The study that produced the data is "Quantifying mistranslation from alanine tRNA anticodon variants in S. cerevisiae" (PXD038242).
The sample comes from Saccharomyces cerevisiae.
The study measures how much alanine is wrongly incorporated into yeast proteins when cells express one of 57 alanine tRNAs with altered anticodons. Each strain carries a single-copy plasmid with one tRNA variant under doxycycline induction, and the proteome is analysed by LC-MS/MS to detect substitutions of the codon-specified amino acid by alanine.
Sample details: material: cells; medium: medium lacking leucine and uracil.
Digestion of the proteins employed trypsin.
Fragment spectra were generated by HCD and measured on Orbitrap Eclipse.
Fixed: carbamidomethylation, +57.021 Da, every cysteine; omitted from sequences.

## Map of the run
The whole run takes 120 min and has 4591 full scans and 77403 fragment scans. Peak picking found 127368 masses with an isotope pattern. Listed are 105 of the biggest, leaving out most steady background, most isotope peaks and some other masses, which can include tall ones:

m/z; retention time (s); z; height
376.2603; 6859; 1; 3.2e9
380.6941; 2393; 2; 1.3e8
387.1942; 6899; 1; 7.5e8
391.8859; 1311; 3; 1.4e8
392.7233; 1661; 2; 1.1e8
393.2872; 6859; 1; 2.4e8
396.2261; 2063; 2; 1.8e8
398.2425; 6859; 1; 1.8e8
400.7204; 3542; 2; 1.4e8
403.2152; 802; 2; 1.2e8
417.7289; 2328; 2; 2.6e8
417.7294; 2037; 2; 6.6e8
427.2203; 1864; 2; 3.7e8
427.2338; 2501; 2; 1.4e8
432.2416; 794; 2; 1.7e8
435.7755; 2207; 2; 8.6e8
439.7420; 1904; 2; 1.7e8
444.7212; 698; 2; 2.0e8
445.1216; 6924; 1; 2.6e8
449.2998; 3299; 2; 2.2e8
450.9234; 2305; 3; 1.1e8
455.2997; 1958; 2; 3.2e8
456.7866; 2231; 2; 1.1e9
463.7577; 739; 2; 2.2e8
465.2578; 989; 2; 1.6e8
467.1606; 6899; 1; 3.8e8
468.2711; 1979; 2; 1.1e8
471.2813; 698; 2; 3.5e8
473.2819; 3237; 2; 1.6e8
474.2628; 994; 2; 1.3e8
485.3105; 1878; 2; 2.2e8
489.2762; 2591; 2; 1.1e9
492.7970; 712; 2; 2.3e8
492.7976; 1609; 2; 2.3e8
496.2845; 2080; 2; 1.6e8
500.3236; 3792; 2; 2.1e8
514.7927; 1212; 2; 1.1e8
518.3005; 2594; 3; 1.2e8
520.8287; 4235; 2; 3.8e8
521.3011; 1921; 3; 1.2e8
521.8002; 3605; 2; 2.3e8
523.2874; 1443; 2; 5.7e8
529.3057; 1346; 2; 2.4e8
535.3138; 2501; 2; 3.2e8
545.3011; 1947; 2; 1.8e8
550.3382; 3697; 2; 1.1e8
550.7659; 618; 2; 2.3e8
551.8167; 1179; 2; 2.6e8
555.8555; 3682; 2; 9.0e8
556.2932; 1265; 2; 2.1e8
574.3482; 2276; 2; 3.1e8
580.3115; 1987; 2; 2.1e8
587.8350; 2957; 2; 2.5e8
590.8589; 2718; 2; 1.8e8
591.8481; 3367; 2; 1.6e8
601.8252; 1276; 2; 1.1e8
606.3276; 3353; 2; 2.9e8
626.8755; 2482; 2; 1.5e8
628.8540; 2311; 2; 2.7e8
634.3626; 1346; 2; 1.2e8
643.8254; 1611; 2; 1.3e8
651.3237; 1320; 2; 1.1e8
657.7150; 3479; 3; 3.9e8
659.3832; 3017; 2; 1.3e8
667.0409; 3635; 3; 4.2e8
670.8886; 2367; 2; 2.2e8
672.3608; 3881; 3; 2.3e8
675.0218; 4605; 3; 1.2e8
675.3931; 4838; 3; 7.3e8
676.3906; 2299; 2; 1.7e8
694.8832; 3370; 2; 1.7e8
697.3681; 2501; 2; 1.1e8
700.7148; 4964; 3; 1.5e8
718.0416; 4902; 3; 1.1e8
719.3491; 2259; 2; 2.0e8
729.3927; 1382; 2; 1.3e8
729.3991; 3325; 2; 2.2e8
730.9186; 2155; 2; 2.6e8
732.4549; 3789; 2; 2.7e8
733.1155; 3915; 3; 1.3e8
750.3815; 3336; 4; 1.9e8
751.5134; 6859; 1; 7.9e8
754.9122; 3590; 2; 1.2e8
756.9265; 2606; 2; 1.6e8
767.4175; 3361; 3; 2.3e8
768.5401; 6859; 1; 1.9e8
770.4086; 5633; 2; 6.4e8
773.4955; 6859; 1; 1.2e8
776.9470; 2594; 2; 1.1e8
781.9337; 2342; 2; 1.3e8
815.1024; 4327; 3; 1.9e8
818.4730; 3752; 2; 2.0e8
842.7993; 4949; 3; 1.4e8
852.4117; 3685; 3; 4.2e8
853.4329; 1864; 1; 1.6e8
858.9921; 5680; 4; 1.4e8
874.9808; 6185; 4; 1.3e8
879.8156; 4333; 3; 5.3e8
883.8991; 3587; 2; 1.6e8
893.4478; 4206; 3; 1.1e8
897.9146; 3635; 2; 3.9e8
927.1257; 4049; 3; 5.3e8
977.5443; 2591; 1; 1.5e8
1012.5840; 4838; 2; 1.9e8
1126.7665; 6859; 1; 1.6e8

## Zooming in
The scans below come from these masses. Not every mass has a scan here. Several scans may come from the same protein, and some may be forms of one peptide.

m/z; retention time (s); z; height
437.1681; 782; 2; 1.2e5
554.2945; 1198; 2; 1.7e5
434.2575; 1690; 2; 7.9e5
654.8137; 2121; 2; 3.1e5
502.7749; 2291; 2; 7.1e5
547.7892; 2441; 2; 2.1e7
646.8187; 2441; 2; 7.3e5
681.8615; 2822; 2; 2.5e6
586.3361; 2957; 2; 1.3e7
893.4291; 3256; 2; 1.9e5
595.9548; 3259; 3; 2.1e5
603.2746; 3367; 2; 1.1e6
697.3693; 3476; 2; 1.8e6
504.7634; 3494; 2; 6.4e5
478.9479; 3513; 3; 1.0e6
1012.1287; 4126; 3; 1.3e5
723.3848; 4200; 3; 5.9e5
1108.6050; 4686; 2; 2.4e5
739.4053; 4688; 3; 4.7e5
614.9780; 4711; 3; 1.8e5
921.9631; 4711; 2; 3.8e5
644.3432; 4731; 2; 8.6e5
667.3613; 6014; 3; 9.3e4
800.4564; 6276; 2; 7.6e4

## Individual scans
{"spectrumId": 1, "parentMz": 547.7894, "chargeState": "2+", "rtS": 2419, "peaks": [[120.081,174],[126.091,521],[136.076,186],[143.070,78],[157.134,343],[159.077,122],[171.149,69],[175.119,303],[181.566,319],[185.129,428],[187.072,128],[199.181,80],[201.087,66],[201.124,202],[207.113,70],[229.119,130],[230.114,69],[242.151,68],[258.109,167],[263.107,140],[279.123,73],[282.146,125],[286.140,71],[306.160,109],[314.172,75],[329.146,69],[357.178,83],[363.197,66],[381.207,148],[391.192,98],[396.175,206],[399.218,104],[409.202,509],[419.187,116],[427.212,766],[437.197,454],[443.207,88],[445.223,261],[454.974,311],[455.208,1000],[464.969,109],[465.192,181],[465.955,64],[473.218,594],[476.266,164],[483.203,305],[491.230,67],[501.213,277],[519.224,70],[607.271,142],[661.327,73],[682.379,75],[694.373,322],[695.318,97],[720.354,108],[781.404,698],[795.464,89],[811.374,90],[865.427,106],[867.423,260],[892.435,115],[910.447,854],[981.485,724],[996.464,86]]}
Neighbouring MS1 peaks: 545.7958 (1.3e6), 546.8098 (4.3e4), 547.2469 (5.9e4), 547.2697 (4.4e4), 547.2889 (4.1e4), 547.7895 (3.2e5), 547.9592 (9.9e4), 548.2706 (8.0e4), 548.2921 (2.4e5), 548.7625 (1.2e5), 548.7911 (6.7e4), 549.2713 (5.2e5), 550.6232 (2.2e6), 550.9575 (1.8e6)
Fragment matches: {"imm(F)": 120.081, "imm(K(ac)-NH3)": 126.091, "a2": 157.134, "y1": 175.119, "b2": 185.129, "y2": 306.160, "b3": 314.172, "y3": 476.266, "y5": 694.373, "y6": 781.404, "y7-H2O": 892.435, "y7": 910.447, "y8": 981.485}
Proposed peptides:
1) IAESFAK(ac)MR, confident, 99%

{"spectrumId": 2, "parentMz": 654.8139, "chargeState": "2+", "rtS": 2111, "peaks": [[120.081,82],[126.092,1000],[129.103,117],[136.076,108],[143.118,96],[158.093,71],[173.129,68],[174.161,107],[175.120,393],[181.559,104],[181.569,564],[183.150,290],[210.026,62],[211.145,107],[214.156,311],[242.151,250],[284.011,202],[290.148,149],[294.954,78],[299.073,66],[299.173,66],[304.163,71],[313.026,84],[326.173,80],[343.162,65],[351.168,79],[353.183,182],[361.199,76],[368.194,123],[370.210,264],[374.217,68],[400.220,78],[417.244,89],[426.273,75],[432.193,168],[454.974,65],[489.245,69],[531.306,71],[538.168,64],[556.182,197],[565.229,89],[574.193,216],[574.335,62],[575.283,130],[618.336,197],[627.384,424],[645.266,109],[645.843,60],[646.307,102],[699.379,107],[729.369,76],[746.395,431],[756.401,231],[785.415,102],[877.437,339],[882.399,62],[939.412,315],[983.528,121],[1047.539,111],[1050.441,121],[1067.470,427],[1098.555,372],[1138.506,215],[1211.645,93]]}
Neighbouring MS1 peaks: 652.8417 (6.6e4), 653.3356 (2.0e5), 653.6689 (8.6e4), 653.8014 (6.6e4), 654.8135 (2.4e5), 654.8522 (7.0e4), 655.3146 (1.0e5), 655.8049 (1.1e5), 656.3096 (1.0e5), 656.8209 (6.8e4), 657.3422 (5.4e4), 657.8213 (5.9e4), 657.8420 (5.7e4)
Fragment matches: {"imm(K(ac)-NH3)": 126.092, "imm(K(ac))": 143.118, "y1-NH3": 158.093, "y1": 175.120, "y2": 361.199, "b3-CH4SO": 368.194, "b3": 432.193, "y3": 531.306, "y4": 618.336, "prec-NH3^2": 646.307, "y5-NH3": 729.369, "y5": 746.395, "y6": 877.437, "y7": 1047.539}
Proposed peptides:
1) M(ox)NK(ac)MQSK(ac)WR, probable, 90%

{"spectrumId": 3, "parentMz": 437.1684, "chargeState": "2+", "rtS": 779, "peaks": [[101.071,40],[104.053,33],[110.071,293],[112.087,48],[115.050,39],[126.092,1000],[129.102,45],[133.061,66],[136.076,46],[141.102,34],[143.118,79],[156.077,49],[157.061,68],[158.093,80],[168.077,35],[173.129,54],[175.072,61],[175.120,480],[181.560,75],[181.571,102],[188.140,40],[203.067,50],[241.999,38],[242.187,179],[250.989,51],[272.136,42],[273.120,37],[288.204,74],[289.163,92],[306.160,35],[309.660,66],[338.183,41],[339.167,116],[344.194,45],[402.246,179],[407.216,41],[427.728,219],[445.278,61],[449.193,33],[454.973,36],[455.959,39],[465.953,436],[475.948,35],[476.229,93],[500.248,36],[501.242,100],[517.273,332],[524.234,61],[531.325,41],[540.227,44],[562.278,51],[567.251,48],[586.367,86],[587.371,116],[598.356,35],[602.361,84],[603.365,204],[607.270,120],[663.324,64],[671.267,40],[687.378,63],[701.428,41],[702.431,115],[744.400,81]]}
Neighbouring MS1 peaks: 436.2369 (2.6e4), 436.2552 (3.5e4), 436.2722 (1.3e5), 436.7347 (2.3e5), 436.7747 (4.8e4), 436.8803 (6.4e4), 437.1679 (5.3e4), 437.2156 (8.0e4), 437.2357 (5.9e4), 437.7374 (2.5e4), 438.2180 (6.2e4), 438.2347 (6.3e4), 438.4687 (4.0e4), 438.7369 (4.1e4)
Fragment matches: {"imm(M)": 104.053, "imm(R-NH3)": 112.087, "y1-NH3": 158.093, "a2": 175.072, "y1": 175.120, "b2": 203.067, "y2": 306.160, "y4": 524.234, "y5-CH4SO": 607.270, "y5": 671.267}
Proposed peptides:
1) SDM(ox)SMMR, unlikely, 35%
2) SDMSM(ox)MR, unlikely, 20%
The fragments leave the site open.

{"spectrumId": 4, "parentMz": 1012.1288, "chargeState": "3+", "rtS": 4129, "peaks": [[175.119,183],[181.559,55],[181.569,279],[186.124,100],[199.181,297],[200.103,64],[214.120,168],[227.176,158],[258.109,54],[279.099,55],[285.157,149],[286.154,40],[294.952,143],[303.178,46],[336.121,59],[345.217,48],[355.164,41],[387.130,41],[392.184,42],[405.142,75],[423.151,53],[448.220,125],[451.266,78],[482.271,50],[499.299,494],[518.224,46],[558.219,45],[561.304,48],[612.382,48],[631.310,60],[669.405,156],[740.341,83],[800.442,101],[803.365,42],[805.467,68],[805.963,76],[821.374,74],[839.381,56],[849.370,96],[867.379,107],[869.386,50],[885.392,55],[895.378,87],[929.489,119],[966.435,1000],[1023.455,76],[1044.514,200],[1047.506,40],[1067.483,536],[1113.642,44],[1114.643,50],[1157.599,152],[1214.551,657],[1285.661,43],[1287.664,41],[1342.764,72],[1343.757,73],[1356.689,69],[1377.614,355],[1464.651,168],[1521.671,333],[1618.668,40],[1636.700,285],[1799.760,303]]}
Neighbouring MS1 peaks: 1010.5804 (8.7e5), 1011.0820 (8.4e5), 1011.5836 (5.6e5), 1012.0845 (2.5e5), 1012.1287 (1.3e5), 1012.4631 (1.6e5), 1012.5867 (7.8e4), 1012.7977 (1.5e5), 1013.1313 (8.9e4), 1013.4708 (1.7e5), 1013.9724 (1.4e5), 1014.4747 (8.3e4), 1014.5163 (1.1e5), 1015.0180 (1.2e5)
Fragment matches: {"y1": 175.119, "a2": 186.124, "GAA internal": 200.103, "b2": 214.120, "EGA internal": 258.109, "b3": 285.157, "y2-NH3": 286.154, "y2": 303.178, "YID internal": 392.184, "b4": 448.220, "y4-NH3": 482.271, "y4": 499.299, "b5": 561.304, "y5": 612.382, "y6": 669.405, "y7": 800.442, "y8": 929.489, "y9": 1044.514, "y10": 1157.599, "y11": 1285.661, "y12": 1356.689}
Proposed peptides:
1) NVAYIDDEDEEQEGAAQLDEMGLPVQR, confident, 99%

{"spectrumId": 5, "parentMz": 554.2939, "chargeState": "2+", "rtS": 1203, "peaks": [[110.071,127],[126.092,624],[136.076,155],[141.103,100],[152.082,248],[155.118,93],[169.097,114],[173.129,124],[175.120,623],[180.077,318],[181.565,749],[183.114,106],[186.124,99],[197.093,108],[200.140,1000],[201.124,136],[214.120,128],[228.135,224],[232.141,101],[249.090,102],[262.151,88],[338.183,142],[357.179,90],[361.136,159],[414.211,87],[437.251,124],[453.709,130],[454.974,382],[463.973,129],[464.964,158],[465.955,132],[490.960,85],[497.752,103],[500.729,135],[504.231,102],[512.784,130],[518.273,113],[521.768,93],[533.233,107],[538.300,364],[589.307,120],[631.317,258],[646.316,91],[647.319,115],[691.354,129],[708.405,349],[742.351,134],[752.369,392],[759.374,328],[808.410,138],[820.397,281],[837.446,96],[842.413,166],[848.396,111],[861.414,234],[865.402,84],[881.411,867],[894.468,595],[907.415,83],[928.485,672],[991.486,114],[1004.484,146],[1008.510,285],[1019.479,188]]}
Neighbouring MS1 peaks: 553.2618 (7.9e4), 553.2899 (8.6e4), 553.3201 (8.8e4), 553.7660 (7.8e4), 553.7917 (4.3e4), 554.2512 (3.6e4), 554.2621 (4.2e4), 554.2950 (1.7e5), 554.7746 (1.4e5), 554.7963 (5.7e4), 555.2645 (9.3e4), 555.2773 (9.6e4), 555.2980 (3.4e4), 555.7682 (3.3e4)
Fragment matches: {"imm(K(ac)-NH3)": 126.092, "imm(Y)": 136.076, "y1": 175.120, "a2": 186.124, "b2-NH3": 197.093, "b2": 214.120, "y2": 338.183, "GEK(ac) internal": 357.179, "y3": 437.251, "y4": 538.300, "y5": 708.405, "y6": 837.446, "y7": 894.468, "y8-NH3": 991.486, "y8": 1008.510}
Proposed peptides:
1) VNGEK(ac)TVYR, confident, 99%

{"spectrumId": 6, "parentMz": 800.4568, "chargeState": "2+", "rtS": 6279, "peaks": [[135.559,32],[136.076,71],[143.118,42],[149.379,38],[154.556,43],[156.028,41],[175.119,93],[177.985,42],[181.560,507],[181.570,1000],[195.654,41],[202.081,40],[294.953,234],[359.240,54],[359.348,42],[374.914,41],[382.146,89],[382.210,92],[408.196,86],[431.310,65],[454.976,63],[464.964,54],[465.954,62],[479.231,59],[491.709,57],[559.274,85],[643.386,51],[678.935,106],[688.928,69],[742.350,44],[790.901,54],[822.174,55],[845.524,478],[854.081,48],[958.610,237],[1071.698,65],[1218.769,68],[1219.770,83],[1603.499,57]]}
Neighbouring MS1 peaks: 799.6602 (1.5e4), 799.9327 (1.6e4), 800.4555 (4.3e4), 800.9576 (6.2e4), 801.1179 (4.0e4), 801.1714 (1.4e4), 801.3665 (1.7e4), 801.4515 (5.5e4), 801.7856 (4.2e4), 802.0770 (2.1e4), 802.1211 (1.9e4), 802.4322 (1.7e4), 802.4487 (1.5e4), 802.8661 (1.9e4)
Fragment matches: {"imm(Y)": 136.076, "y1": 175.119, "b3": 382.146, "M(ox)FL internal": 408.196, "AM(ox)FL internal": 479.231, "y7": 845.524, "y8": 958.610, "y9": 1071.698, "y10": 1218.769, "y10 13C": 1219.770}
Proposed peptides:
1) YAM(ox)FLLPFITVLR, probable, 85%

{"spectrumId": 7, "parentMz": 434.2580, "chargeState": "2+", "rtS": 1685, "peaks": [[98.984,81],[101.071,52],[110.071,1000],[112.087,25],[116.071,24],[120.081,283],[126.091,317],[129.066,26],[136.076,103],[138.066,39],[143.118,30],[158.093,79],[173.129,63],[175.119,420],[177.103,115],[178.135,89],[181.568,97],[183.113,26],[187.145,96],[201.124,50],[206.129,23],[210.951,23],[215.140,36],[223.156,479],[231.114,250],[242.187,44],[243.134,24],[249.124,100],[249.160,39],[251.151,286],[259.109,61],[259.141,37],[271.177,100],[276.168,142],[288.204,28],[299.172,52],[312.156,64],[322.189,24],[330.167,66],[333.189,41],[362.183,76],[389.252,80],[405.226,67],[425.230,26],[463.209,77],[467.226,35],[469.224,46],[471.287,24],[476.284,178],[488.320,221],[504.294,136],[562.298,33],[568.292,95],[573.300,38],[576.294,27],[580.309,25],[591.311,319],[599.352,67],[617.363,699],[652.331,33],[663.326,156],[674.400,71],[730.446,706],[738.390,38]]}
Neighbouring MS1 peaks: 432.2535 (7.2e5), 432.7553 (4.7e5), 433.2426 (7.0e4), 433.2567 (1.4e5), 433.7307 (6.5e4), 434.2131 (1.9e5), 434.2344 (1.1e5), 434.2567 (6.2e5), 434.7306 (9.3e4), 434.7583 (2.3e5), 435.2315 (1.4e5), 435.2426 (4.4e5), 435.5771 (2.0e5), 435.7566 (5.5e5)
Fragment matches: {"imm(H)": 110.071, "imm(R-NH3)": 112.087, "y1-NH3": 158.093, "SI-CO internal": 173.129, "y1": 175.119, "SI-H2O internal": 183.113, "SI internal": 201.124, "LE-CO internal": 215.140, "a2": 223.156, "LE internal": 243.134, "b2": 251.151, "y2-NH3": 271.177, "y2": 288.204, "LES-H2O internal": 312.156, "LES internal": 330.167, "b3-H2O": 362.183, "b4": 467.226, "y4": 488.320, "b5-H2O": 562.298, "b5": 580.309, "y5-H2O": 599.352, "y5": 617.363, "y6": 730.446}
Proposed peptides:
1) HLESILR, confident, 99%

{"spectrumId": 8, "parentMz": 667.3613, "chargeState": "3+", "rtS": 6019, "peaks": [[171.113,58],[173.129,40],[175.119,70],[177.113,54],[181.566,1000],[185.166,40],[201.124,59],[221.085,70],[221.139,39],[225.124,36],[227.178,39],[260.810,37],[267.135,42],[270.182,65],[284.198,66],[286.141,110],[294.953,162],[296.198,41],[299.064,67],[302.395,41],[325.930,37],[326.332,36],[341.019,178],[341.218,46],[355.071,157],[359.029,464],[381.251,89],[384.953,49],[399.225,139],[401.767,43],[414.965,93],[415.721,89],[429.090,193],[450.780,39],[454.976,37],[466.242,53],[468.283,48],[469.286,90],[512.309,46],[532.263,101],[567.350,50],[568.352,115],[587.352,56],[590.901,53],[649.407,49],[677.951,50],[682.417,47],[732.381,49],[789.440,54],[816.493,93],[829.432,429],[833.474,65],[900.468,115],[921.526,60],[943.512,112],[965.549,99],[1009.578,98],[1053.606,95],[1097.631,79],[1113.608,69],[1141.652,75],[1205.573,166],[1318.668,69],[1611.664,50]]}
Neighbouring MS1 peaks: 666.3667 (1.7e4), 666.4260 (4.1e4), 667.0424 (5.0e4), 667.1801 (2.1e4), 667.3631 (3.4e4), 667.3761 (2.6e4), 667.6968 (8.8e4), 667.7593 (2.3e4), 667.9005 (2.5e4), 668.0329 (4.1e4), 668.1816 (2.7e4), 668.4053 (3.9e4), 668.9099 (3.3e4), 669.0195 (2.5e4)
Fragment matches: {"b2": 171.113, "y1": 175.119, "b3": 284.198, "b4": 399.225, "IIDK(ac) internal": 512.309, "y4": 532.263, "b6": 682.417, "y6": 732.381, "y7": 829.432, "y8": 900.468, "y11": 1205.573, "y12": 1318.668}
Proposed peptides:
1) GIIDK(ac)IISSMAPSIYGHR, confident, 98%

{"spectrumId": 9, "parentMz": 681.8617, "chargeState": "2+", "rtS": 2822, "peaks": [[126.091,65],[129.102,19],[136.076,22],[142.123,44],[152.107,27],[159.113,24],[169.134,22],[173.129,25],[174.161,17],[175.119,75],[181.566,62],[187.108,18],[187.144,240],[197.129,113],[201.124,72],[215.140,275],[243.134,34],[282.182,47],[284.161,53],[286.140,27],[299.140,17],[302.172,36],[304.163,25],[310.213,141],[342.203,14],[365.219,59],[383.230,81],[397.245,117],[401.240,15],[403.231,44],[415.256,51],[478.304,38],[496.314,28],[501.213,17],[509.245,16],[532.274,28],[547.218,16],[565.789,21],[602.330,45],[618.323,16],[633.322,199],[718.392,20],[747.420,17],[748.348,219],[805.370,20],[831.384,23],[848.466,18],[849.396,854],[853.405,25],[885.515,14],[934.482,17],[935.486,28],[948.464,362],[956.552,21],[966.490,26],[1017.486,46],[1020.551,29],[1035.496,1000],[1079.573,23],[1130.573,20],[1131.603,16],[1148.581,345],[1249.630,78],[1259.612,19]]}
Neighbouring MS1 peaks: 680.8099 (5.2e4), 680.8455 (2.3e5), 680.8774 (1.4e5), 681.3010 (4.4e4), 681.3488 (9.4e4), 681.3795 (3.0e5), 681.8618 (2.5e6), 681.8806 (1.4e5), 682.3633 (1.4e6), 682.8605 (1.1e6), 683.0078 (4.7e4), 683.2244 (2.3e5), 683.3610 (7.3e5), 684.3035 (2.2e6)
Fragment matches: {"SV-CO internal": 159.113, "IS-CO internal": 173.129, "y1": 175.119, "SV internal": 187.108, "a2": 187.144, "b2-H2O": 197.129, "IS internal": 201.124, "b2": 215.140, "TIS-H2O internal": 284.161, "TIS internal": 302.172, "y2": 304.163, "b3-H2O": 310.213, "b4-H2O": 397.245, "TISV internal": 401.240, "y3": 403.231, "b4": 415.256, "b5-H2O": 496.314, "y9-H2O^2": 509.245, "y4": 532.274, "y10-H2O^2": 565.789, "y5": 633.322, "y6": 748.348, "y7-H2O": 831.384, "y7": 849.396, "y8": 948.464, "y9-H2O": 1017.486, "y9": 1035.496, "y10-H2O": 1130.573, "y10": 1148.581, "y11": 1249.630}
Proposed peptides:
1) LTISVTDTEVER, confident, 99%

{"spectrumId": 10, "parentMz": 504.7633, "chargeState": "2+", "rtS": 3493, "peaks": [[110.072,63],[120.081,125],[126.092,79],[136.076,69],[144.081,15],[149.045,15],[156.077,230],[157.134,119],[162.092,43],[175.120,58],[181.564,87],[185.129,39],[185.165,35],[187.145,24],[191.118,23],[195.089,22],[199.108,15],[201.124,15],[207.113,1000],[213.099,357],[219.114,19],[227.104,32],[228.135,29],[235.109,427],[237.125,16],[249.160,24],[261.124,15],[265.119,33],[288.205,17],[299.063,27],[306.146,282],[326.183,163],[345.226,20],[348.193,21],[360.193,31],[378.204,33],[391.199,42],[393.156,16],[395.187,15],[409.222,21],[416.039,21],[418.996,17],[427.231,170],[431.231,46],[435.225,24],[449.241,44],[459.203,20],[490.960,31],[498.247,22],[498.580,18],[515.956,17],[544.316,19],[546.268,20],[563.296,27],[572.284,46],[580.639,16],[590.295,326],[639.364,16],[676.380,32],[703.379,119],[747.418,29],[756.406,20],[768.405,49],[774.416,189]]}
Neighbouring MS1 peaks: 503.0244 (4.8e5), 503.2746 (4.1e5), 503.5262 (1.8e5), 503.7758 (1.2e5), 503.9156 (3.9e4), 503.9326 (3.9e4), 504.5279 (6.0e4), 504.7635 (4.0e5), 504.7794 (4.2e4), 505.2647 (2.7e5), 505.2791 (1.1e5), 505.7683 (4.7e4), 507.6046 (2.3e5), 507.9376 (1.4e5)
Fragment matches: {"imm(H)": 110.072, "imm(F)": 120.081, "imm(Y)": 136.076, "y1": 156.077, "AI-CO internal": 157.134, "AI internal": 185.129, "FA-CO internal": 191.118, "y2-H2O": 195.089, "a2": 207.113, "y2": 213.099, "FA internal": 219.114, "b2": 235.109, "YT-CO internal": 237.125, "YT internal": 265.119, "b3": 306.146, "y3": 326.183, "AIY internal": 348.193, "IYT-H2O internal": 360.193, "IYT internal": 378.204, "y4-H2O": 409.222, "y4": 427.231, "YTLG internal": 435.225, "AIYT internal": 449.241, "y5-H2O": 572.284, "y5": 590.295, "y6": 703.379, "y7-H2O": 756.406, "y7": 774.416}
Proposed peptides:
1) SFAIYTLGH, confident, 99%

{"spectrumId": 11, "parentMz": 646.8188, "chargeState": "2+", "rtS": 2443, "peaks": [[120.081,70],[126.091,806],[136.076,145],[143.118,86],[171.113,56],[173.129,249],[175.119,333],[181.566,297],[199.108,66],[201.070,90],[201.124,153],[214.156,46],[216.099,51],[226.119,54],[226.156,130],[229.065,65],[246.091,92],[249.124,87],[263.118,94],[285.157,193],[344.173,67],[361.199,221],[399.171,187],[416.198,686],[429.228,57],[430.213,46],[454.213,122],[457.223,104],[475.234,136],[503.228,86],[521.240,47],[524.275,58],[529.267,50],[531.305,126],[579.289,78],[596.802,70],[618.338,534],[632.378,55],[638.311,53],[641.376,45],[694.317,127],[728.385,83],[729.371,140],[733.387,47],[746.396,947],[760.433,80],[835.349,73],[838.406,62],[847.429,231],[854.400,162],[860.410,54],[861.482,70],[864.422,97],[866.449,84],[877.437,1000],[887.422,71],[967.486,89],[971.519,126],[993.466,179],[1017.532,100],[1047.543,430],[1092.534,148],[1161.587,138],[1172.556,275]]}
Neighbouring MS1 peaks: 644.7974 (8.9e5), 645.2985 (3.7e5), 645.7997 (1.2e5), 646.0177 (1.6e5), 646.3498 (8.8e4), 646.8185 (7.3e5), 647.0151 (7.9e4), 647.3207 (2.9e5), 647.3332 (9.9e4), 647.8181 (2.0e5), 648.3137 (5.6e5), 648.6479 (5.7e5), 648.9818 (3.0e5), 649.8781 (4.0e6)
Compared with scan 2, the neutral mass is about 15.99 Da lighter. Shared peaks include that scan's y1, y2, y3, y4, y5, y6 and y7. Shifted by that mass: that scan's b3 to 416.198.
Fragment matches: {"imm(K(ac)-NH3)": 126.091, "imm(K(ac))": 143.118, "y1": 175.119, "QS internal": 216.099, "b2-NH3": 229.065, "b2": 246.091, "NK(ac) internal": 285.157, "y2-NH3": 344.173, "y2": 361.199, "b3-NH3": 399.171, "b3": 416.198, "y6-H2O^2": 430.213, "y7^2": 524.275, "y3": 531.305, "y4": 618.338, "y5-H2O": 728.385, "y5-NH3": 729.371, "y5": 746.396, "y6-NH3": 860.410, "y6": 877.437, "y7": 1047.543, "y8": 1161.587}
Proposed peptides:
1) MNK(ac)MQSK(ac)WR, probable, 90%

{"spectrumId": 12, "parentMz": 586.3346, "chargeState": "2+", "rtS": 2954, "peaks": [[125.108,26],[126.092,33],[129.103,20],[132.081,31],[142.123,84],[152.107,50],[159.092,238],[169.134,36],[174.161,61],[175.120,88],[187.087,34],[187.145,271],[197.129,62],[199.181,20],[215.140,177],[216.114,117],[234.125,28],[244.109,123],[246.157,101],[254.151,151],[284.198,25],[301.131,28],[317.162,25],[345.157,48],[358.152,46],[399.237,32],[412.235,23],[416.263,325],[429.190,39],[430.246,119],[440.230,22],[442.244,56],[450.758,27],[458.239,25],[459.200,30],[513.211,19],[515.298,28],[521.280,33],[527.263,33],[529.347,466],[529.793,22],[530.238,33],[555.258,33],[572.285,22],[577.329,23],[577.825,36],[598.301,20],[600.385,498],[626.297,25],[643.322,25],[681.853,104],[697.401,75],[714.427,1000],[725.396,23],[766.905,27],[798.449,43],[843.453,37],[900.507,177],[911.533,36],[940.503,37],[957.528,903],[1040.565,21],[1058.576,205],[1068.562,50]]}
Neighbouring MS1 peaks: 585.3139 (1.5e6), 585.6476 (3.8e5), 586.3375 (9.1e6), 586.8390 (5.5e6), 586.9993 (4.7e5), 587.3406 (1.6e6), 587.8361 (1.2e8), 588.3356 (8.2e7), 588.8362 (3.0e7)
Fragment matches: {"imm(K(ac)-NH3)": 126.092, "imm(W)": 159.092, "y1": 175.120, "a2": 187.145, "b2-H2O": 197.129, "b2": 215.140, "GW-CO internal": 216.114, "GW internal": 244.109, "y2": 246.157, "b3-H2O": 254.151, "IK(ac) internal": 284.198, "WN internal": 301.131, "TGW internal": 345.157, "GWN internal": 358.152, "y3-NH3": 399.237, "y3": 416.263, "GWNA internal": 429.190, "a4": 430.246, "b4-H2O": 440.230, "y7-NH3^2": 442.244, "y7^2": 450.758, "b4": 458.239, "TGWN internal": 459.200, "y9-NH3^2": 521.280, "y4": 529.347, "y9^2": 529.793, "b5-NH3": 555.258, "b5": 572.285, "prec-H2O^2": 577.329, "prec-NH3^2": 577.825, "y5": 600.385, "b6-NH3": 626.297, "b6": 643.322, "y6-NH3": 697.401, "y6": 714.427, "y7": 900.507, "y8-NH3": 940.503, "y8": 957.528, "y9-H2O": 1040.565, "y9": 1058.576}
Proposed peptides:
1) LTGWNAIK(ac)AR, confident, 99%

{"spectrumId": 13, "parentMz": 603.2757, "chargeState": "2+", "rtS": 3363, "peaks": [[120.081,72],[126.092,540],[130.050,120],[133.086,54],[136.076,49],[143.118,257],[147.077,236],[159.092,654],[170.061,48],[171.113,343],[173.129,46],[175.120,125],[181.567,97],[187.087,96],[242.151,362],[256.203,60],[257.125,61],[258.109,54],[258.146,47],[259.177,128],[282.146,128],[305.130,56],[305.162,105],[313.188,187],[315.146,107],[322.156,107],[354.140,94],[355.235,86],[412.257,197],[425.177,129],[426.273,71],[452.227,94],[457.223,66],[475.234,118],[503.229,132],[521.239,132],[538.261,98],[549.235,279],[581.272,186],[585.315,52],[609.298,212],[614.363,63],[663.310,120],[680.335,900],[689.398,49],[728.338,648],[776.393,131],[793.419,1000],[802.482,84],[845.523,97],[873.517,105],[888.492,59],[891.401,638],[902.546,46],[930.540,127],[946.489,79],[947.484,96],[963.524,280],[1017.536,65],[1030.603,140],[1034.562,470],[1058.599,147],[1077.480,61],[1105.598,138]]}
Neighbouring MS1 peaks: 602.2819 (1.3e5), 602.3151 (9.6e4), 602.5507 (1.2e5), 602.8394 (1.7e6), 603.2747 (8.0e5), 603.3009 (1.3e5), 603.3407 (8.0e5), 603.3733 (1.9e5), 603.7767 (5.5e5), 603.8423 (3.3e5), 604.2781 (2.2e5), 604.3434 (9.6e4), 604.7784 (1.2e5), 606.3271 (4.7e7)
Fragment matches: {"imm(F)": 120.081, "imm(Y)": 136.076, "imm(W)": 159.092, "y1": 175.120, "b3": 315.146, "y3": 452.227, "y4": 581.272, "y5": 728.338, "y6": 891.401, "y7": 1077.480}
Proposed peptides:
1) GAWYFENYR, confident, 99%

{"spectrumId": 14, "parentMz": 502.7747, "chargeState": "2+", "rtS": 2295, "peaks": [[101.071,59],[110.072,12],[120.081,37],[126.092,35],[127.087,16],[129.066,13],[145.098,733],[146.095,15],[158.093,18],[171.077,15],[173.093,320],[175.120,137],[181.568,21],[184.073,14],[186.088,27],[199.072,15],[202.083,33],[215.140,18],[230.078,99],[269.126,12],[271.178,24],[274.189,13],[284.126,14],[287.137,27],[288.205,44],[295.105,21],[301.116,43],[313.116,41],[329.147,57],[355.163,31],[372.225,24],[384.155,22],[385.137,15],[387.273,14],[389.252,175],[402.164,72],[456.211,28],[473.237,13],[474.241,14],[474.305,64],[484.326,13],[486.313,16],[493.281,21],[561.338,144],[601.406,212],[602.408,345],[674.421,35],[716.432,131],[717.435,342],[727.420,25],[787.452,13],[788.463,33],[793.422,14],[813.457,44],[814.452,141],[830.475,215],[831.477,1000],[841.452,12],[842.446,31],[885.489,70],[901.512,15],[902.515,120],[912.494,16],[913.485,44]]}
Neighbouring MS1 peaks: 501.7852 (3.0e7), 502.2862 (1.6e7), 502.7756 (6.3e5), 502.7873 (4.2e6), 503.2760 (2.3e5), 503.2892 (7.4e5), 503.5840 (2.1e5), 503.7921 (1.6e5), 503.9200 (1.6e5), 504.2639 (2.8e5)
Fragment matches: {"y1-NH3": 158.093, "y1": 175.120, "b2-H2O": 199.072, "y2": 274.189, "b3-H2O": 313.116, "y3": 387.273, "y4": 474.305, "y5": 561.338, "y6": 674.421, "y7": 788.463}
Proposed peptides:
1) ESNLSSLVR, probable, 90%

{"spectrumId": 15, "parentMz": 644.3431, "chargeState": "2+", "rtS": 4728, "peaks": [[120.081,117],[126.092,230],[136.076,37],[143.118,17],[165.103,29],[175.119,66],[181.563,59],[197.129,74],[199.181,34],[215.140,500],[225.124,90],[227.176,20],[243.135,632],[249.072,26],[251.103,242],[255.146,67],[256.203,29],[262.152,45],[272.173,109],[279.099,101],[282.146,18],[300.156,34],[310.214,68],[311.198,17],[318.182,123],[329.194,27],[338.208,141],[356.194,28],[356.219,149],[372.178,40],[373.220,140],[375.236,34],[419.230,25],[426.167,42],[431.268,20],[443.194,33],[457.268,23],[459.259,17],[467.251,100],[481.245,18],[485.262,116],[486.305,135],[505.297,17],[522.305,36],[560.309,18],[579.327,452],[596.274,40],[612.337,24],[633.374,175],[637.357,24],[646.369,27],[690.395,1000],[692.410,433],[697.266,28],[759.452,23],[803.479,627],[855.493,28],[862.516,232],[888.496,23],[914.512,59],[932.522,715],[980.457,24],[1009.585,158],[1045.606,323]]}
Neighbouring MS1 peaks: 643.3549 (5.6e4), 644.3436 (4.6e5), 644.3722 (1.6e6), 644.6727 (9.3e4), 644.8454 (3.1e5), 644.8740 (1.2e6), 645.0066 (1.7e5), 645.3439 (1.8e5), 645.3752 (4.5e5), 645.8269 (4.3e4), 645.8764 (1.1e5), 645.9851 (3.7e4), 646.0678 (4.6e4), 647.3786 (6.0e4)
Fragment matches: {"imm(F)": 120.081, "imm(K(ac)-NH3)": 126.092, "imm(Y)": 136.076, "imm(K(ac))": 143.118, "y1": 175.119, "a2": 251.103, "y2": 262.152, "b2": 279.099, "IGF internal": 318.182, "y3": 375.236, "b3": 426.167, "FK(ac)I internal": 431.268, "YFK(ac) internal": 481.245, "y8^2": 505.297, "y4": 522.305, "y5": 579.327, "b4": 596.274, "y6": 692.410, "y7": 862.516, "y8": 1009.585}
Proposed peptides:
1) DYFK(ac)IGFLSR, confident, 99%

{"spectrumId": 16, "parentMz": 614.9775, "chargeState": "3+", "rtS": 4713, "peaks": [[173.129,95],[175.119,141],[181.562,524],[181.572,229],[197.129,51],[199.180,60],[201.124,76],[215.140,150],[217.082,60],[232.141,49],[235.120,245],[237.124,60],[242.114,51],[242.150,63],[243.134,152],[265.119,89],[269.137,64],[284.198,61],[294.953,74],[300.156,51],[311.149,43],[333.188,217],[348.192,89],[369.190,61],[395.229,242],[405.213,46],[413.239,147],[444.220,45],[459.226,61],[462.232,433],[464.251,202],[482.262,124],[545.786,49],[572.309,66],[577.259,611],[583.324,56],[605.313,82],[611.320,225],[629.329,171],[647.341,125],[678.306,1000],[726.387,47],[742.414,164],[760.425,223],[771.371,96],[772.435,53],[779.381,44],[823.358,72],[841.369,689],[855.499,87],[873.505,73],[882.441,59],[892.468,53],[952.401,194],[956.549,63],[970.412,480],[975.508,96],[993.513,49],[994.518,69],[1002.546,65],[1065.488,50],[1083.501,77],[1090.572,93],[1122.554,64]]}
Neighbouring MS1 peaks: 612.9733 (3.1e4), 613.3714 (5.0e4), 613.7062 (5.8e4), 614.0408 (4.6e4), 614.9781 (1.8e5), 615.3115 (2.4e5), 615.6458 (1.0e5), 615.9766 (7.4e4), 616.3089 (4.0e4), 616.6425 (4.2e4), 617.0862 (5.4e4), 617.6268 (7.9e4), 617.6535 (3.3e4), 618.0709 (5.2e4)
Fragment matches: {"y1": 175.119, "a2": 215.140, "TD internal": 217.082, "y2": 232.141, "YT-CO internal": 237.124, "b2": 243.134, "YT internal": 265.119, "LK(ac) internal": 284.198, "y3": 333.188, "SFL internal": 348.192, "b3-H2O": 395.229, "K(ac)SF internal": 405.213, "b3": 413.239, "y4-H2O": 444.220, "y4": 462.232, "b4-H2O": 482.262, "y5": 577.259, "b5-H2O": 629.329, "b5": 647.341, "y6": 678.306, "b6-H2O": 742.414, "b6": 760.425, "y7-H2O": 823.358, "y7": 841.369, "b7-H2O": 855.499, "b7": 873.505, "y8-H2O": 952.401, "y8": 970.412, "b8": 1002.546, "y9-H2O": 1065.488, "y9": 1083.501}
Proposed peptides:
1) ELK(ac)SFLLEYTDETGR, confident, 99%

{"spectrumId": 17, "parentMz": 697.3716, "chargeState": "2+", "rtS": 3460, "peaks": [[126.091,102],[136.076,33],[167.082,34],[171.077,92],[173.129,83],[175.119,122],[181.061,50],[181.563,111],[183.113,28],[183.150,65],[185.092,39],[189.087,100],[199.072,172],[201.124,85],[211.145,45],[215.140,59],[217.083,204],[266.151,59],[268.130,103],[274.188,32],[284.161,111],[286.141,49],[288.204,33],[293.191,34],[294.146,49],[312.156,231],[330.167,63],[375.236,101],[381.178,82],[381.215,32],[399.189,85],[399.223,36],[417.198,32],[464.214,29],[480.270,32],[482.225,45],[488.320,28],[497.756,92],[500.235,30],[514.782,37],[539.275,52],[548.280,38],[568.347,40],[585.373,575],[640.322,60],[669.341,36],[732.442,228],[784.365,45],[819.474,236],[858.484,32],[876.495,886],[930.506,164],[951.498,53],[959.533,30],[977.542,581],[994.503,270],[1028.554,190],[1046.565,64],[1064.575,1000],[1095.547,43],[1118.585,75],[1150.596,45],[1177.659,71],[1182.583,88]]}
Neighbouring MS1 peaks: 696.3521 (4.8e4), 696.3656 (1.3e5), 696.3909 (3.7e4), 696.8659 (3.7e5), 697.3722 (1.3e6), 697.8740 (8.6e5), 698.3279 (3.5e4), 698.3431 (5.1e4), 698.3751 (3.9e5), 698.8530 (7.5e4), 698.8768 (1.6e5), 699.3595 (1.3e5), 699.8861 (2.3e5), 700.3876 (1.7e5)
Fragment matches: {"SI-CO internal": 173.129, "y1": 175.119, "SI-H2O internal": 183.113, "PI-CO internal": 183.150, "a2": 189.087, "b2-H2O": 199.072, "SI internal": 201.124, "PI internal": 211.145, "IT internal": 215.140, "b2": 217.083, "y2": 274.188, "b3-H2O": 312.156, "b3": 330.167, "y3": 375.236, "b4-H2O": 399.189, "b4": 417.198, "y9-H2O^2": 480.270, "y4": 488.320, "b5-H2O": 500.235, "y5-NH3": 568.347, "y5": 585.373, "y6": 732.442, "y7": 819.474, "y8-H2O": 858.484, "y8": 876.495, "y9-H2O": 959.533, "y9": 977.542, "y10-H2O": 1046.565, "y10": 1064.575, "y11": 1177.659}
Proposed peptides:
1) ESISTGSFPITVR, confident, 99%

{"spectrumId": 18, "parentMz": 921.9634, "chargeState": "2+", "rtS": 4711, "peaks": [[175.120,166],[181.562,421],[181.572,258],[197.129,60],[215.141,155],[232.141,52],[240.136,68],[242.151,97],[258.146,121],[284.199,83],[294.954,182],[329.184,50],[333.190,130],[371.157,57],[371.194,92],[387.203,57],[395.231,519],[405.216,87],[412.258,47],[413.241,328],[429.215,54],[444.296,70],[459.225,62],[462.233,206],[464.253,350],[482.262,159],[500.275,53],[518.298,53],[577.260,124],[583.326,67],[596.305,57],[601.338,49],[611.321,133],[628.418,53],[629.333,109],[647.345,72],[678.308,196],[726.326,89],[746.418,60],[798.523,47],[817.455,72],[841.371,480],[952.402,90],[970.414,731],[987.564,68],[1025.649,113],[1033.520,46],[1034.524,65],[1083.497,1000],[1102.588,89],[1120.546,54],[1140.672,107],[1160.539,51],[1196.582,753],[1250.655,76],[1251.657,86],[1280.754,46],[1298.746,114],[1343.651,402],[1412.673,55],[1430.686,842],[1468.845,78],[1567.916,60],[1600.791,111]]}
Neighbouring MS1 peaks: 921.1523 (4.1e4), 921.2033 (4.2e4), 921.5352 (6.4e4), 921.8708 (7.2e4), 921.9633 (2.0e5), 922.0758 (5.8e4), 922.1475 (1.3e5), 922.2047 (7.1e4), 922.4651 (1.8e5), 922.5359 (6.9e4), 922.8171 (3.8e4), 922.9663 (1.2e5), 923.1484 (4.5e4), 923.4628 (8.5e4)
Same neutral mass as scan 16, at another charge and at about the same time. Shared peaks include scan 16's y2, y3, y4, y5, y6, y7, y8 and y9.
Fragment matches: {"y1": 175.120, "a2": 215.141, "y2": 232.141, "K(ac)S-H2O internal": 240.136, "K(ac)S internal": 258.146, "LK(ac) internal": 284.199, "y3": 333.190, "K(ac)SF-H2O internal": 387.203, "b3-H2O": 395.231, "K(ac)SF internal": 405.216, "b3": 413.241, "y4": 462.233, "b4-H2O": 482.262, "b4": 500.275, "LK(ac)SF internal": 518.298, "y5": 577.260, "b5-H2O": 629.333, "b5": 647.345, "y6": 678.308, "y7": 841.371, "y8-H2O": 952.402, "y8": 970.414, "y9": 1083.497, "y10": 1196.582, "y11": 1343.651, "y12-H2O": 1412.673, "y12": 1430.686, "y13": 1600.791}
Proposed peptides:
1) ELK(ac)SFLLEYTDETGR, confident, 99%

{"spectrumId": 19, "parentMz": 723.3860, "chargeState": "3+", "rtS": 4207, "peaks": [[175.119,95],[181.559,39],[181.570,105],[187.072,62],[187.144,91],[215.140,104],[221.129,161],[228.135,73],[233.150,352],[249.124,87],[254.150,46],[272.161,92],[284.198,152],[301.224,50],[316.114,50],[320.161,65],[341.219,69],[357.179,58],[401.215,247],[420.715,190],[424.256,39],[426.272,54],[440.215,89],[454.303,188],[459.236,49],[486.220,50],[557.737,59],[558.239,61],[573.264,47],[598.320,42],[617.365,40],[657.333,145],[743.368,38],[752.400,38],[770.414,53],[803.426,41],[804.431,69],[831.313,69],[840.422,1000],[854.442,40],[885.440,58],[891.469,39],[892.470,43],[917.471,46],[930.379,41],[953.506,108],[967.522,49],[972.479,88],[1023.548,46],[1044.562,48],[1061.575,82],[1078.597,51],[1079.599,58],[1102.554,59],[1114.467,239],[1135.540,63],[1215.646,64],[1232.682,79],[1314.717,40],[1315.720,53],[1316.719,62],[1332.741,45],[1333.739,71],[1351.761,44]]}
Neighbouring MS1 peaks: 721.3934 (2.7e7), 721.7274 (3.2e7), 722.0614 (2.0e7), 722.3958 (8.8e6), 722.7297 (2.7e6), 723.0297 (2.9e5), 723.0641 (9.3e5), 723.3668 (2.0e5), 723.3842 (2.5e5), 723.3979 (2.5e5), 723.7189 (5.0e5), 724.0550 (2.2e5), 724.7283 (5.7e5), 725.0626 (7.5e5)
Fragment matches: {"y1": 175.119, "a2": 221.129, "b2": 249.124, "b3": 320.161, "NLL internal": 341.219, "NLE internal": 357.179, "y3": 401.215, "y7^2": 420.715, "PK(ac)GD internal": 440.215, "b8^2": 459.236, "y5": 573.264, "y6": 743.368, "y7": 840.422, "b8": 917.471, "y8": 953.506, "b10": 1102.554, "b11": 1215.646}
Proposed peptides:
1) TFAANLEK(ac)ANLLPK(ac)GDPER, probable, 85%

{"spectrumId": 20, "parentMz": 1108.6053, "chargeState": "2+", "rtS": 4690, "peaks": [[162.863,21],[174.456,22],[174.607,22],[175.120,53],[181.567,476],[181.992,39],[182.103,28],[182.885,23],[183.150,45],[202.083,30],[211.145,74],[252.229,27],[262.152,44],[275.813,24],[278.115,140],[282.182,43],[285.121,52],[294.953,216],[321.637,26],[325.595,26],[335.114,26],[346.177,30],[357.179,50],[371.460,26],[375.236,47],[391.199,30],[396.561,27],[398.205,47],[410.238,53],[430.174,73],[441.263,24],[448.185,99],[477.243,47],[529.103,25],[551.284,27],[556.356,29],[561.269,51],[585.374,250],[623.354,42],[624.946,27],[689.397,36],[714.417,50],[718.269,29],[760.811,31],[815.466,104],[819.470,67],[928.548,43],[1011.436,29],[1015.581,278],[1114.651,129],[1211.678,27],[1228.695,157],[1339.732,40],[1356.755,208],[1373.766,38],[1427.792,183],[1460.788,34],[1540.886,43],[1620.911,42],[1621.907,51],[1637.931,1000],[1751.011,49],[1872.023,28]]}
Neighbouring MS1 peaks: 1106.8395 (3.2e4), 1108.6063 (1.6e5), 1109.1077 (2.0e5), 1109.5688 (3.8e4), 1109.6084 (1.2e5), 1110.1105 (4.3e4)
Fragment matches: {"y1": 175.120, "LP-CO internal": 183.150, "NS internal": 202.083, "LP internal": 211.145, "y2": 262.152, "b2": 278.115, "PLA internal": 282.182, "y3": 375.236, "PLAQ internal": 410.238, "b4-H2O": 448.185, "b5-H2O": 561.269, "y5": 585.374, "PLAQNV internal": 623.354, "y6": 714.417, "y7": 815.466, "y15^2": 819.470, "y8": 928.548, "y9": 1015.581, "y10": 1114.651, "y11-NH3": 1211.678, "y11": 1228.695, "y12-NH3": 1339.732, "y12": 1356.755, "y13": 1427.792, "y14": 1540.886, "y15-NH3": 1620.911, "y15-NH3 13C": 1621.907, "y15": 1637.931, "y16": 1751.011}
Proposed peptides:
1) YNSTLPLAQNVSLTEPILSR, confident, 99%

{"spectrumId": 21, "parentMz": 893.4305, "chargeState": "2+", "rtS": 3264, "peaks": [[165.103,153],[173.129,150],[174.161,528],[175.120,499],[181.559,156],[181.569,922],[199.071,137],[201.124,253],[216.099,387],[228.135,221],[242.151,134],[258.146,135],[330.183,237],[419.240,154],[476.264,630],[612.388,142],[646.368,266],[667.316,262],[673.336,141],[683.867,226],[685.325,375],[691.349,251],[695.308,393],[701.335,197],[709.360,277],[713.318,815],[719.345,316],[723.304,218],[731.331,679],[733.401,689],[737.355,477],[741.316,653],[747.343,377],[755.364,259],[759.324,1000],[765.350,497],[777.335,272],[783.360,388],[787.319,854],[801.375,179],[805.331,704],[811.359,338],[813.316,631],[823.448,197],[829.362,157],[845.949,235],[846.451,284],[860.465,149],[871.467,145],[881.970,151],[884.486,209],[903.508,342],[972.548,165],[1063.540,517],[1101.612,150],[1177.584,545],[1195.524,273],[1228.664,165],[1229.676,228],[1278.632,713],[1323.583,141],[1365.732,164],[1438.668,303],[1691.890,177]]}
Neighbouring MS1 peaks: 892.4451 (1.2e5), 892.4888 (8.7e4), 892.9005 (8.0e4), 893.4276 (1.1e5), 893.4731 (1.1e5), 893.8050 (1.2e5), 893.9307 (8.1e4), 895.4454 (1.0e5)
Fragment matches: {"a2": 173.129, "y1": 175.120, "b2": 201.124, "b3-H2O": 330.183, "y3": 419.240, "y4": 476.264, "y5": 646.368, "y6": 733.401, "y7": 903.508, "y8": 1063.540, "y9": 1177.584, "y10": 1278.632, "y11": 1438.668}
Proposed peptides:
1) ISFCTNCK(ac)SK(ac)GPFR, probable, 90%

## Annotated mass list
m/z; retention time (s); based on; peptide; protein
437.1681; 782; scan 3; SDM(ox)SMMR (only a guess); COR1, if the peptide is right
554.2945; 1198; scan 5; VNGEK(ac)TVYR; MCM2
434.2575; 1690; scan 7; HLESILR; MCM2
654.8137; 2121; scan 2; M(ox)NK(ac)MQSK(ac)WR; FTR1
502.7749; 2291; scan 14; ESNLSSLVR; MCM2
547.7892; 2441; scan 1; IAESFAK(ac)MR; MCM2
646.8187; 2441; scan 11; MNK(ac)MQSK(ac)WR; FTR1
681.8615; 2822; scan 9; LTISVTDTEVER; COR1
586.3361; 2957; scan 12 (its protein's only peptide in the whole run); LTGWNAIK(ac)AR; LYS20 (rests on one peptide)
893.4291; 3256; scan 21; ISFCTNCK(ac)SK(ac)GPFR; MCM2
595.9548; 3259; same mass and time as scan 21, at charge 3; ISFCTNCK(ac)SK(ac)GPFR; MCM2
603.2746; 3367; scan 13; GAWYFENYR; FTR1
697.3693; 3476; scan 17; ESISTGSFPITVR; MCM2
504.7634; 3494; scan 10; SFAIYTLGH; MCM2
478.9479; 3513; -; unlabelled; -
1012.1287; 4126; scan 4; NVAYIDDEDEEQEGAAQLDEMGLPVQR; MCM2
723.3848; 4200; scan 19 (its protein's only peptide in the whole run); TFAANLEK(ac)ANLLPK(ac)GDPER; NDI1 (rests on one peptide)
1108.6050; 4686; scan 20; YNSTLPLAQNVSLTEPILSR; MCM2
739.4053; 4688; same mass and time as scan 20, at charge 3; YNSTLPLAQNVSLTEPILSR; MCM2
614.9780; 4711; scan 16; ELK(ac)SFLLEYTDETGR; MCM2
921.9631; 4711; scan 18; ELK(ac)SFLLEYTDETGR; MCM2
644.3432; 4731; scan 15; DYFK(ac)IGFLSR; FTR1
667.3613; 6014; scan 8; GIIDK(ac)IISSMAPSIYGHR; MCM2
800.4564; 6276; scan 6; YAM(ox)FLLPFITVLR; FTR1

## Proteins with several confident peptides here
- Scans 1, 4, 5, 7, 8, 10, 14, 16, 17, 18, 20 and 21: 11 peptides of DNA replication licensing factor MCM2 (MCM2, P29469). These scans cover residues 125-151, 210-224, 311-319, 361-383, 492-509, 657-676, 796-824 and 860-868 of its 868 residues.
- Scans 2, 6, 11, 13 and 15: 4 peptides of Plasma membrane iron permease (FTR1, P40088). These scans cover residues 110-118, 134-143, 145-157 and 230-238 of its 404 residues.